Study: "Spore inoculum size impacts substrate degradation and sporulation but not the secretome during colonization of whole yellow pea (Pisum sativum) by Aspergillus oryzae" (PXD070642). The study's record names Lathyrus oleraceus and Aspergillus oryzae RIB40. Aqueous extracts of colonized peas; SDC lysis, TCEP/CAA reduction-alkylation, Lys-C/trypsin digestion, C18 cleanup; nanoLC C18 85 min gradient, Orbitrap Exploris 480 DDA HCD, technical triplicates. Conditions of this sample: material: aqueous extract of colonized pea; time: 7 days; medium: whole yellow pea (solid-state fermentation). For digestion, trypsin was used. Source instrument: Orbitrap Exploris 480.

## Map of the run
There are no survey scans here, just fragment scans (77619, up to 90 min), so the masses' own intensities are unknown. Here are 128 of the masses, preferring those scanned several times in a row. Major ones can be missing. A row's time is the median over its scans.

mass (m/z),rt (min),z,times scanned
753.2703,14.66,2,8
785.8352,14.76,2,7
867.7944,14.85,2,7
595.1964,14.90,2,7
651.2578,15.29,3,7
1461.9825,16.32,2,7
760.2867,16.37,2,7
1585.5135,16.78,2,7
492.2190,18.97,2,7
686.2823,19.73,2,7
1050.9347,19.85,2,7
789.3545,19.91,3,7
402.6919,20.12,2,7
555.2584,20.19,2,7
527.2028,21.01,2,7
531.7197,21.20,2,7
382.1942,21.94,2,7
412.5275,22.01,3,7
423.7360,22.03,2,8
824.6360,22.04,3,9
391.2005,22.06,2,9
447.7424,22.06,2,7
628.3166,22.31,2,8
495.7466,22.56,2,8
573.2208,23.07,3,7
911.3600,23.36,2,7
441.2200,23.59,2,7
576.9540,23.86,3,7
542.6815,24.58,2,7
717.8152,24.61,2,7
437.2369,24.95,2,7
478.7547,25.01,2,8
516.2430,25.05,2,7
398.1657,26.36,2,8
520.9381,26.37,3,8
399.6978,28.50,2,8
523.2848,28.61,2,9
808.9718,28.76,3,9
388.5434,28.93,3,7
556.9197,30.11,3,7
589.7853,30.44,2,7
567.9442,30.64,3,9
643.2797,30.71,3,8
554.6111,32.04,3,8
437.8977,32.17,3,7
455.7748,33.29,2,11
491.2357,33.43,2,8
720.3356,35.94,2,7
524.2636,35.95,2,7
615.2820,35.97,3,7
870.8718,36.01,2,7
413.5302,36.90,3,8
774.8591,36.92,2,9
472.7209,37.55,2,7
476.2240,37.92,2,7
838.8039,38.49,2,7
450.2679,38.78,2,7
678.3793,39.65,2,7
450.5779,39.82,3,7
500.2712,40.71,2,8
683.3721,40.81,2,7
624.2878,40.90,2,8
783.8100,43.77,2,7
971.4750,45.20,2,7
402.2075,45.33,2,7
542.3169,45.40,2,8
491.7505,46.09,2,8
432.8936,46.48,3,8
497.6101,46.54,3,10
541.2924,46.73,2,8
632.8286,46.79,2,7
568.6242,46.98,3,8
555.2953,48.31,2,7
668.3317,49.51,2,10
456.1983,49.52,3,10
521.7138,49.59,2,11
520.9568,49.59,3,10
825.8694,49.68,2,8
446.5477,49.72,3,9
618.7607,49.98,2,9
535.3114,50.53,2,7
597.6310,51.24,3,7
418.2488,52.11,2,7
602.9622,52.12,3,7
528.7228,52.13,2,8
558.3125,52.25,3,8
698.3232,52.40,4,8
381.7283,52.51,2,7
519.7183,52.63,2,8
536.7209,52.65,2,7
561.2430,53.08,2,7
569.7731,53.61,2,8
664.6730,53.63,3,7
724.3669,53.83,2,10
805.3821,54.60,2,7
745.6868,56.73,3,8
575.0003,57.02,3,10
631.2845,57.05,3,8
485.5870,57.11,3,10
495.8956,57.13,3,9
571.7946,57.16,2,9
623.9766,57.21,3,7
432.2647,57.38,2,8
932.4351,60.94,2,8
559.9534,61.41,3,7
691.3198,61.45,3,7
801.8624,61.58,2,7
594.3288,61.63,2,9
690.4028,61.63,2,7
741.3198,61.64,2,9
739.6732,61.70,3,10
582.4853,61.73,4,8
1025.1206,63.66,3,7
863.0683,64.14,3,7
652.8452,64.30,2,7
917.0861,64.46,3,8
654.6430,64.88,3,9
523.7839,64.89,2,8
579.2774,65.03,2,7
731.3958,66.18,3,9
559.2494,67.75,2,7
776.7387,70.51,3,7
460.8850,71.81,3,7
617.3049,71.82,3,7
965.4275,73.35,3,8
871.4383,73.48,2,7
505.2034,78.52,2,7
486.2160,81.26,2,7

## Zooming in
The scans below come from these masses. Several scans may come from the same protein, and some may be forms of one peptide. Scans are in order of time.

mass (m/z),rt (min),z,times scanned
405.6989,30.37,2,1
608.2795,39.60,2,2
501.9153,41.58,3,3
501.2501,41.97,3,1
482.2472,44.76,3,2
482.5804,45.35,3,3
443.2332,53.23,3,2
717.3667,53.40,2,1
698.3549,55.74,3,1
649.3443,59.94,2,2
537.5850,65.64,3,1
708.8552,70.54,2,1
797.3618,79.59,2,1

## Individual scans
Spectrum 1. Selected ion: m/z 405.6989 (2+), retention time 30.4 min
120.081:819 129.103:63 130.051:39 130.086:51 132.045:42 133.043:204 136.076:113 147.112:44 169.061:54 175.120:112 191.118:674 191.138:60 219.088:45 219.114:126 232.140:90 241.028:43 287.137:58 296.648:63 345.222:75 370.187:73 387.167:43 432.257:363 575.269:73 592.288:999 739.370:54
Best candidate: AFC[Carbamidomethyl]SLGR
Estimated confidence: 99%
Source protein: DNA, SC009 (AO090009000063, Q2UV35)
Peak identities:
m/z 592.288: y(5)
m/z 120.081: imm F
m/z 191.118: a(2)
m/z 432.257: y(4)
m/z 133.043: imm C(cam)
m/z 219.114: b(2)
m/z 175.120: y(1)
m/z 232.140: y(2)
m/z 345.222: y(3)
m/z 370.187: y(6)^2
m/z 575.269: y(5)-NH3
m/z 296.648: y(5)^2
m/z 739.370: y(6)

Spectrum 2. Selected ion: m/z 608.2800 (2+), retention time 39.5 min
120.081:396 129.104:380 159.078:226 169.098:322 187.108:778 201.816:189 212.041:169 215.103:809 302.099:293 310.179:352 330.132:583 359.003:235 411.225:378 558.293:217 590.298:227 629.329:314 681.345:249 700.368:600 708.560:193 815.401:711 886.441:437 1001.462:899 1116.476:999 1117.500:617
Best candidate: VDDADAAFTYK
Estimated confidence: 99%
Source protein: DNA, SC009 (AO090009000063, Q2UV35)
Peak identities:
m/z 1116.476: y(10)
m/z 1001.462: y(9)
m/z 215.103: b(2)
m/z 187.108: a(2)
m/z 815.401: y(7)
m/z 700.368: y(6)
m/z 330.132: b(3)
m/z 886.441: y(8)
m/z 120.081: imm F
m/z 129.104: y(1)-H2O
m/z 411.225: y(3)
m/z 310.179: y(2)
m/z 629.329: y(5)
m/z 302.099: int DDA
m/z 558.293: y(4)

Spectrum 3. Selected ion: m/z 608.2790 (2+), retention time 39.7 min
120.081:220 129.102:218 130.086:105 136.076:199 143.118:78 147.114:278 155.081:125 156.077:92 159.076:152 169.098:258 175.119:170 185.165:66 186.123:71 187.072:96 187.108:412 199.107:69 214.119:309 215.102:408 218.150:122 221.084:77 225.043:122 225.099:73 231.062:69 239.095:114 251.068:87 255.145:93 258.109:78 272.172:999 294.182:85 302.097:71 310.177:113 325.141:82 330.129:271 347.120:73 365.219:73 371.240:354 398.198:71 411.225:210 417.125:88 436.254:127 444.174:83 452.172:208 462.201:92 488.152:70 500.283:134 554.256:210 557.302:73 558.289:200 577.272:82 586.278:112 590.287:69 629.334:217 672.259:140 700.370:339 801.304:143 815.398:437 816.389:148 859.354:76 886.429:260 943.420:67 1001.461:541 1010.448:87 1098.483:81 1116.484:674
The same precursor as scan 2 and at about the same time. Shared peaks include that scan's y(3), y(4), y(5), y(6), y(7), y(8), y(9) and y(10).
Best candidate: VDDADAAFTYK
Estimated confidence: 99%
Source protein: DNA, SC009 (AO090009000063, Q2UV35)
Peak identities:
m/z 1116.484: y(10)
m/z 1001.461: y(9)
m/z 815.398: y(7)
m/z 187.108: a(2)
m/z 215.102: b(2)
m/z 700.370: y(6)
m/z 147.114: y(1)
m/z 330.129: b(3)
m/z 886.429: y(8)
m/z 120.081: imm F
m/z 129.102: y(1)-H2O
m/z 629.334: y(5)
m/z 411.225: y(3)
m/z 558.289: y(4)
m/z 136.076: imm Y
m/z 159.076: int DA-CO
m/z 310.177: y(2)
m/z 130.086: y(1)-NH3
m/z 187.072: int DA
m/z 417.125: int DDAD
m/z 1098.483: y(10)-H2O
m/z 258.109: int ADA
m/z 302.097: int DDA
m/z 231.062: int DD

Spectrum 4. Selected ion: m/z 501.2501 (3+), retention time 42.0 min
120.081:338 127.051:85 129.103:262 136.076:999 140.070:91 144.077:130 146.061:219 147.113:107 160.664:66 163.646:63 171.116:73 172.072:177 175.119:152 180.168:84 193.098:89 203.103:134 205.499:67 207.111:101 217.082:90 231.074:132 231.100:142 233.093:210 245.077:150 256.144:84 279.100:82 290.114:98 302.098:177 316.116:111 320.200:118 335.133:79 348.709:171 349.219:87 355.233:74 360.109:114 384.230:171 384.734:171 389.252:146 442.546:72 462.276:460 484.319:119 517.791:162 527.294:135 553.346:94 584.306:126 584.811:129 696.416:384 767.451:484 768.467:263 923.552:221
Best candidate: NGYDEGVAGHITLR
Estimated confidence: 99%
Source protein: DNA, SC009 (AO090009000063, Q2UV35)
Peak identities:
m/z 136.076: imm Y
m/z 767.451: y(7)
m/z 462.276: y(9)^2
m/z 696.416: y(6)
m/z 923.552: y(9)
m/z 172.072: b(2)
m/z 302.098: int DEG
m/z 384.230: y(7)^2
m/z 384.734: y(7)^2 M+1
m/z 348.709: y(6)^2
m/z 517.791: y(10)-H2O^2
m/z 175.119: y(1)
m/z 245.077: int DE
m/z 389.252: y(3)
m/z 144.077: a(2)
m/z 584.811: y(11)^2 M+1
m/z 584.306: y(11)^2
m/z 484.319: y(4)-H2O
m/z 320.200: y(5)^2
m/z 217.082: int DE-CO
m/z 279.100: int YD
m/z 335.133: b(3)

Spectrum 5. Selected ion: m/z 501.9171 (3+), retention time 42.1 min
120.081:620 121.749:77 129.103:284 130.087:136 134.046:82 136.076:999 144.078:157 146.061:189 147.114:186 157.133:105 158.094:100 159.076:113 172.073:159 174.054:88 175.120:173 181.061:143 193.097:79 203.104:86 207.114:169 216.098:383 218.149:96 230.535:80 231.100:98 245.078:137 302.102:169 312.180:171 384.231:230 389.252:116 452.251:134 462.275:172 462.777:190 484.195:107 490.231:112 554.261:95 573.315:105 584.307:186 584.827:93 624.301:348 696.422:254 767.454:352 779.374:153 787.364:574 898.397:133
Best candidate: NGYDEGVAGHITLR picked at isotope +2
Estimated confidence: 90%
Other candidates: N[Deamidated]GYDEGVAGHITLR picked at isotope +1 (5%)
A deamidated peptide is hard to tell from a heavier isotope of the unmodified one.
Source protein: DNA, SC009 (AO090009000063, Q2UV35)
Peak identities for the first candidate:
m/z 136.076: imm Y
m/z 767.454: y(7)
m/z 696.422: y(6)
m/z 384.231: y(7)^2
m/z 462.777: y(9)^2 M+1
m/z 584.307: y(11)^2
m/z 175.120: y(1)
m/z 462.275: y(9)^2
m/z 302.102: int DEG
m/z 172.073: b(2)
m/z 144.078: a(2)
m/z 389.252: y(3)
m/z 158.094: y(1)-NH3

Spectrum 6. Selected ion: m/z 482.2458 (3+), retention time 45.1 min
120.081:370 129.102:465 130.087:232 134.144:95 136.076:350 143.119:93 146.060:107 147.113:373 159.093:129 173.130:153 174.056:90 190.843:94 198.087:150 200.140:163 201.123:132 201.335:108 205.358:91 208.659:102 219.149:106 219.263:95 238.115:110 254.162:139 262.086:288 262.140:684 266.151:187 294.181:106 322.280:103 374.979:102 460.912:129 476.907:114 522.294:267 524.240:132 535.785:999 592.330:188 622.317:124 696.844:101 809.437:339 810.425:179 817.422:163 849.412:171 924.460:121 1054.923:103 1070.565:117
Best candidate: M[Oxidation]NIPRPPVFDDK
Estimated confidence: 99%
Source protein: DNA, SC009 (AO090009000063, Q2UV35)
Peak identities:
m/z 535.785: y(9)^2
m/z 262.140: y(2)
m/z 129.102: y(1)-H2O
m/z 147.113: y(1)
m/z 120.081: imm F
m/z 262.086: b(2)
m/z 130.087: y(1)-NH3
m/z 592.330: y(10)^2
m/z 817.422: y(7)
m/z 198.087: b(2)-CH4SO
m/z 254.162: int PR
m/z 524.240: y(4)
m/z 460.912: prec-CH4SO^3
m/z 1070.565: y(9)
m/z 294.181: int PPV

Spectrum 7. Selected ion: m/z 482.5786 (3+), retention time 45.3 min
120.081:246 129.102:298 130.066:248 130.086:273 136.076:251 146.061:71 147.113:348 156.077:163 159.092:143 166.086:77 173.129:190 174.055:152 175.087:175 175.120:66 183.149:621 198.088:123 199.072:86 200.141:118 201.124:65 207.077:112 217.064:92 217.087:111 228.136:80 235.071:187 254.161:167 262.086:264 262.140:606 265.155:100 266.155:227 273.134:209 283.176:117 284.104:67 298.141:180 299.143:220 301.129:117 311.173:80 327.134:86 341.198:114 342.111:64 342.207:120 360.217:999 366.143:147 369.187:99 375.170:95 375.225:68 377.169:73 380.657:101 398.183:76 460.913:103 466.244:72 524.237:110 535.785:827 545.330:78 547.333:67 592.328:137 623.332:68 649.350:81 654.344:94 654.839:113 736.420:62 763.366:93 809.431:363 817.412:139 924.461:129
Best candidate: M[Oxidation]NIPRPPVFDDK picked at isotope +1
Estimated confidence: 99%
Source protein: DNA, SC009 (AO090009000063, Q2UV35)
Peak identities:
m/z 535.785: y(9)^2
m/z 262.140: y(2)
m/z 147.113: y(1)
m/z 129.102: y(1)-H2O
m/z 130.086: y(1)-NH3
m/z 262.086: b(2)
m/z 120.081: imm F
m/z 817.412: y(7)
m/z 592.328: y(10)^2
m/z 198.088: b(2)-CH4SO
m/z 524.237: y(4)
m/z 460.913: prec-CH4SO^3
m/z 375.170: b(3)
m/z 649.350: y(11)^2
m/z 311.173: b(3)-CH4SO
m/z 377.169: y(3)
m/z 547.333: int PRPPV

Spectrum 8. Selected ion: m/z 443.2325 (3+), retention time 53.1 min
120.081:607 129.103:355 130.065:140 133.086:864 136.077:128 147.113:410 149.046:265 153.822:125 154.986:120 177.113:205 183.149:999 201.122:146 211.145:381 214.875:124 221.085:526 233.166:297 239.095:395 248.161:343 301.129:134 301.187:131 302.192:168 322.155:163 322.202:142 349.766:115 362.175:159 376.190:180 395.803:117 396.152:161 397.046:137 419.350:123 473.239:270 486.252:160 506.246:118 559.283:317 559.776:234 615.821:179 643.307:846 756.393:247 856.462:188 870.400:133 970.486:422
Best candidate: PLFDVIHEETK
Estimated confidence: 99%
Source protein: DNA, SC009 (AO090009000063, Q2UV35)
Peak identities:
m/z 183.149: a(2)
m/z 643.307: y(5)
m/z 120.081: imm F
m/z 970.486: y(8)
m/z 147.113: y(1)
m/z 211.145: b(2)
m/z 129.103: y(1)-H2O
m/z 248.161: y(2)
m/z 559.283: y(9)^2
m/z 473.239: b(4)
m/z 756.393: y(6)
m/z 376.190: int LFD
m/z 615.821: y(10)^2
m/z 322.155: y(5)^2
m/z 396.152: int HEE
m/z 362.175: int FDV
m/z 506.246: y(4)

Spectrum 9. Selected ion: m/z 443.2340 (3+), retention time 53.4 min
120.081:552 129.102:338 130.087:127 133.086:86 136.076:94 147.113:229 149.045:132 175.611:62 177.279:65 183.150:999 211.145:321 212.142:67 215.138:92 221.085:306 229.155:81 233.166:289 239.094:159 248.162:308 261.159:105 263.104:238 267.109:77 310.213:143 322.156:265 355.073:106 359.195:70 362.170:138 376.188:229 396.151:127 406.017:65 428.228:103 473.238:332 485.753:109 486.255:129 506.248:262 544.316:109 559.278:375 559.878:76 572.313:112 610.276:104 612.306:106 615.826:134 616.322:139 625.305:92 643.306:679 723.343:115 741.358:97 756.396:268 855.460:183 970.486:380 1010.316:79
The same precursor as scan 8 and at about the same time. The peaks in common include scan 8's y(2), y(4), y(5), y(5)^2, y(6), y(8), y(9)^2 and y(10)^2.
Best candidate: PLFDVIHEETK
Estimated confidence: 99%
Source protein: DNA, SC009 (AO090009000063, Q2UV35)
Peak identities:
m/z 183.150: a(2)
m/z 643.306: y(5)
m/z 120.081: imm F
m/z 970.486: y(8)
m/z 559.278: y(9)^2
m/z 129.102: y(1)-H2O
m/z 473.238: b(4)
m/z 211.145: b(2)
m/z 248.162: y(2)
m/z 233.166: int LF-CO
m/z 756.396: y(6)
m/z 322.156: y(5)^2
m/z 506.248: y(4)
m/z 263.104: int FD
m/z 147.113: y(1)
m/z 376.188: int LFD
m/z 855.460: y(7)
m/z 362.170: int FDV
m/z 615.826: y(10)^2
m/z 486.255: y(8)^2 M+1
m/z 396.151: int HEE
m/z 130.087: y(1)-NH3
m/z 572.313: b(5)
m/z 485.753: y(8)^2
m/z 544.316: a(5)
m/z 261.159: int LF
m/z 428.228: y(7)^2
m/z 625.305: y(5)-H2O
m/z 267.109: int HE
m/z 359.195: y(3)-H2O

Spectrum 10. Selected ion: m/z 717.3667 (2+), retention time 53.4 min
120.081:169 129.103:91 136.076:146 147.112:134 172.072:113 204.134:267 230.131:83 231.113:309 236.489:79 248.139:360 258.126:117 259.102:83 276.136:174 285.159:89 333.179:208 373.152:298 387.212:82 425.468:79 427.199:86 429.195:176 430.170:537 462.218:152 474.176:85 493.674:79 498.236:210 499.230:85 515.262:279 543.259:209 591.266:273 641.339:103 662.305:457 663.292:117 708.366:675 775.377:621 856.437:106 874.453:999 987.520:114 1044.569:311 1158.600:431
Best candidate: QFNGIVLAEEEGK
Estimated confidence: 99%
Source protein: DNA, SC009 (AO090009000063, Q2UV35)
Peak identities:
m/z 874.453: y(8)
m/z 708.366: prec-H2O^2
m/z 775.377: y(7)
m/z 430.170: b(4)-NH3
m/z 662.305: y(6)
m/z 1158.600: y(11)
m/z 248.139: a(2)
m/z 1044.569: y(10)
m/z 373.152: b(3)-NH3
m/z 591.266: y(5)
m/z 204.134: y(2)
m/z 543.259: b(5)-NH3
m/z 333.179: y(3)
m/z 429.195: b(4)-H2O
m/z 276.136: b(2)
m/z 120.081: imm F
m/z 462.218: y(4)
m/z 147.112: y(1)
m/z 258.126: b(2)-H2O
m/z 987.520: y(9)
m/z 172.072: int NG
m/z 856.437: y(8)-H2O
m/z 641.339: b(6)-H2O
m/z 129.103: y(1)-H2O

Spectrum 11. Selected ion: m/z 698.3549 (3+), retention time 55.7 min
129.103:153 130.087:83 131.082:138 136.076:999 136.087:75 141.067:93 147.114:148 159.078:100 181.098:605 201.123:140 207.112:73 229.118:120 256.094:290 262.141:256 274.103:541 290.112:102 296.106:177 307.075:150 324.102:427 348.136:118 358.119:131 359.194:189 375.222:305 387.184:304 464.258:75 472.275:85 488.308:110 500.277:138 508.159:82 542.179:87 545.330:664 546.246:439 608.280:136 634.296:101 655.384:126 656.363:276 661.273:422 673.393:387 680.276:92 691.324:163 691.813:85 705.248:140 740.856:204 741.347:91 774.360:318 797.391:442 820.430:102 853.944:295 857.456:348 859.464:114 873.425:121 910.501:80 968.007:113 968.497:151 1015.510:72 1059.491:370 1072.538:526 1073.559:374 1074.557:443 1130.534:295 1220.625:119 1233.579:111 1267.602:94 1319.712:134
Best candidate: ASDLILVNHAGEVIDGGPC[Carbamidomethyl]R
Estimated confidence: 99%
Source protein: DNA, SC009 (AO090009000063, Q2UV35)
Peak identities:
m/z 274.103: b(3)
m/z 1074.557: b(11)-NH3
m/z 797.391: y(15)^2
m/z 546.246: y(5)
m/z 661.273: y(6)
m/z 1073.559: b(11)-H2O
m/z 1059.491: y(10)
m/z 774.360: y(7)
m/z 387.184: b(4)
m/z 853.944: y(16)^2
m/z 1130.534: y(11)
m/z 256.094: b(3)-H2O
m/z 740.856: y(14)^2
m/z 359.194: a(4)
m/z 691.324: y(13)^2
m/z 201.123: int DL-CO
m/z 500.277: b(5)
m/z 131.082: a(2)
m/z 1319.712: b(13)
m/z 873.425: y(8)
m/z 229.118: int DL
m/z 1220.625: b(12)
m/z 968.007: y(18)^2
m/z 634.296: y(12)^2
m/z 159.078: b(2)
m/z 1267.602: y(12)
m/z 141.067: b(2)-H2O

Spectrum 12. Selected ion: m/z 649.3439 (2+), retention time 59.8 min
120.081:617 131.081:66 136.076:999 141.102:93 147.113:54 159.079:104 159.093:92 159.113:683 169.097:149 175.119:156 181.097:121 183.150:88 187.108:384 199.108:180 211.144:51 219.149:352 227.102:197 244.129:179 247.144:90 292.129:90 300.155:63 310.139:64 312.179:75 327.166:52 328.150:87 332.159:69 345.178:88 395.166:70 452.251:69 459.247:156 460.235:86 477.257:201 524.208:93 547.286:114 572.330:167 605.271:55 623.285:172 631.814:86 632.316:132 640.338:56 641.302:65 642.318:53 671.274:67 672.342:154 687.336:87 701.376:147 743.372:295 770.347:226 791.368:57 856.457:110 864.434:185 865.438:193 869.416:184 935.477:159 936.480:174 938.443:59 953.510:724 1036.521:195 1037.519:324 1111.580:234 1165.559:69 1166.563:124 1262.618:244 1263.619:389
Best candidate: SVGTPLAGYFSAK
Estimated confidence: 99%
Source protein: DNA, SC009 (AO090009000063, Q2UV35)
Peak identities:
m/z 136.076: imm Y
m/z 953.510: y(9)
m/z 159.113: a(2)
m/z 120.081: imm F
m/z 187.108: b(2)
m/z 743.372: y(7)
m/z 1111.580: y(11)
m/z 477.257: y(9)^2
m/z 199.108: int TP
m/z 244.129: b(3)
m/z 936.480: y(9)-NH3
m/z 672.342: y(6)
m/z 169.097: b(2)-H2O
m/z 181.097: int TP-H2O
m/z 547.286: y(11)-H2O^2
m/z 856.457: y(8)
m/z 292.129: int AGY
m/z 345.178: b(4)
m/z 183.150: int PL-CO
m/z 452.251: y(4)
m/z 640.338: prec-H2O^2
m/z 147.113: y(1)
m/z 327.166: b(4)-H2O
m/z 211.144: int PL

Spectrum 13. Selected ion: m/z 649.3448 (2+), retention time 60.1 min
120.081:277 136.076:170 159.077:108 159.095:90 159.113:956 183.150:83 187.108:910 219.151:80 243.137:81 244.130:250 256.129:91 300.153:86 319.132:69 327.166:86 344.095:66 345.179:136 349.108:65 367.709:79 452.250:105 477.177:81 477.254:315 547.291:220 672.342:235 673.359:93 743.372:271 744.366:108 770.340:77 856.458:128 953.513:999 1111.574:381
The same precursor as scan 12 and at about the same time. Shared peaks include that scan's b(4), y(4), y(6), y(7), y(8), y(9), y(9)^2 and y(11).
Best candidate: SVGTPLAGYFSAK
Estimated confidence: 99%
Source protein: DNA, SC009 (AO090009000063, Q2UV35)
Peak identities:
m/z 953.513: y(9)
m/z 159.113: a(2)
m/z 187.108: b(2)
m/z 1111.574: y(11)
m/z 477.254: y(9)^2
m/z 120.081: imm F
m/z 743.372: y(7)
m/z 244.130: b(3)
m/z 672.342: y(6)
m/z 547.291: y(11)-H2O^2
m/z 136.076: imm Y
m/z 345.179: b(4)
m/z 856.458: y(8)
m/z 159.077: int GT
m/z 452.250: y(4)
m/z 256.129: int GTP
m/z 327.166: b(4)-H2O

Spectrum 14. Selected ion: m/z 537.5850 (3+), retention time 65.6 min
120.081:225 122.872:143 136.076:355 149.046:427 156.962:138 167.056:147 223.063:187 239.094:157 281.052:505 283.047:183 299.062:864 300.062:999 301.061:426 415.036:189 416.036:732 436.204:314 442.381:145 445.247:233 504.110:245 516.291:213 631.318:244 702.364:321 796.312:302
Best candidate: C[Carbamidomethyl]C[Carbamidomethyl]YAQLLADAAAAGR
Estimated confidence: 90%
Source protein: DNA, SC009 (AO090009000063, Q2UV35)
Peak identities:
m/z 136.076: imm Y
m/z 702.364: y(8)
m/z 796.312: b(6)
m/z 631.318: y(7)
m/z 445.247: y(5)
m/z 516.291: y(6)

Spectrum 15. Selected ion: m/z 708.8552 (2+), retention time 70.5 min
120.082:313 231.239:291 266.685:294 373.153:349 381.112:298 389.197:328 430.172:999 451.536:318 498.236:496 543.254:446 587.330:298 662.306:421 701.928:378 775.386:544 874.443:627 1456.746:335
Against scan 10, this peptide measures about 17.02 Da lighter. The peaks in common include scan 10's y(6), y(7) and y(8).
Best candidate: [Gln->pyro-Glu]-QFNGIVLAEEEGK
Estimated confidence: 90%
Source protein: DNA, SC009 (AO090009000063, Q2UV35)
Peak identities:
m/z 430.172: b(4)
m/z 874.443: y(8)
m/z 775.386: y(7)
m/z 543.254: b(5)
m/z 662.306: y(6)
m/z 373.153: b(3)
m/z 120.082: imm F

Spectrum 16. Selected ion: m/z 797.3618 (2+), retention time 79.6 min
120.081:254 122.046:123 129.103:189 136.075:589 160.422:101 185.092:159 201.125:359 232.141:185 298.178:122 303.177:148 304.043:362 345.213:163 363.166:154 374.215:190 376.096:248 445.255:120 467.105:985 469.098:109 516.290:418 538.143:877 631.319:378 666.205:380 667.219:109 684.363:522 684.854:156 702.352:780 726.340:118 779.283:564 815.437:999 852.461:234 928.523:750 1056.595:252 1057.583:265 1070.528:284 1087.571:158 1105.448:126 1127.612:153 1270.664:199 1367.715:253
Against scan 14, the neutral mass is about 17.02 Da lighter. Shared peaks include scan 14's y(5), y(6), y(7) and y(8). Moved by the same mass: scan 14's b(6) to 779.283.
Best candidate: C[Pyro-carbamidomethyl]C[Carbamidomethyl]YAQLLADAAAAGR
Estimated confidence: 90%
Source protein: DNA, SC009 (AO090009000063, Q2UV35)
Peak identities:
m/z 815.437: y(9)
m/z 467.105: b(3)
m/z 538.143: b(4)
m/z 702.352: y(8)
m/z 928.523: y(10)
m/z 136.075: imm Y
m/z 779.283: b(6)
m/z 516.290: y(6)
m/z 666.205: b(5)
m/z 631.319: y(7)
m/z 304.043: b(2)
m/z 1056.595: y(11)
m/z 374.215: y(4)
m/z 232.141: y(2)
m/z 363.166: int YAQ
m/z 1127.612: y(12)
m/z 303.177: y(3)
m/z 445.255: y(5)

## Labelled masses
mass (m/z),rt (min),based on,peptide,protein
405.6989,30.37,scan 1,AFC[Carbamidomethyl]SLGR,"DNA, SC009 (Q2UV35)"
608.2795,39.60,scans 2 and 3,VDDADAAFTYK,"DNA, SC009 (Q2UV35)"
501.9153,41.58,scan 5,NGYDEGVAGHITLR picked at isotope +2,"DNA, SC009 (Q2UV35)"
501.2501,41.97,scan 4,NGYDEGVAGHITLR,"DNA, SC009 (Q2UV35)"
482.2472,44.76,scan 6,M[Oxidation]NIPRPPVFDDK,"DNA, SC009 (Q2UV35)"
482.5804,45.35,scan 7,M[Oxidation]NIPRPPVFDDK picked at isotope +1,"DNA, SC009 (Q2UV35)"
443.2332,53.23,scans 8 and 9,PLFDVIHEETK,"DNA, SC009 (Q2UV35)"
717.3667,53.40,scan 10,QFNGIVLAEEEGK,"DNA, SC009 (Q2UV35)"
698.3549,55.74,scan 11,ASDLILVNHAGEVIDGGPC[Carbamidomethyl]R,"DNA, SC009 (Q2UV35)"
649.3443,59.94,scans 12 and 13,SVGTPLAGYFSAK,"DNA, SC009 (Q2UV35)"
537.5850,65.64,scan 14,C[Carbamidomethyl]C[Carbamidomethyl]YAQLLADAAAAGR,"DNA, SC009 (Q2UV35)"
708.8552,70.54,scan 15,[Gln->pyro-Glu]-QFNGIVLAEEEGK,"DNA, SC009 (Q2UV35)"
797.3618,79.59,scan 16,C[Pyro-carbamidomethyl]C[Carbamidomethyl]YAQLLADAAAAGR,"DNA, SC009 (Q2UV35)"

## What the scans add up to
- Scans 1, 2, 3, 4, 5, 6, 7, 8, 9, 10, 11, 12, 13, 14, 15 and 16: 9 peptides of DNA, SC009 (AO090009000063, Q2UV35). These scans cover residues 33-44, 65-78, 100-119, 152-158, 179-191, 230-244 and 251-285 of its 290 residues.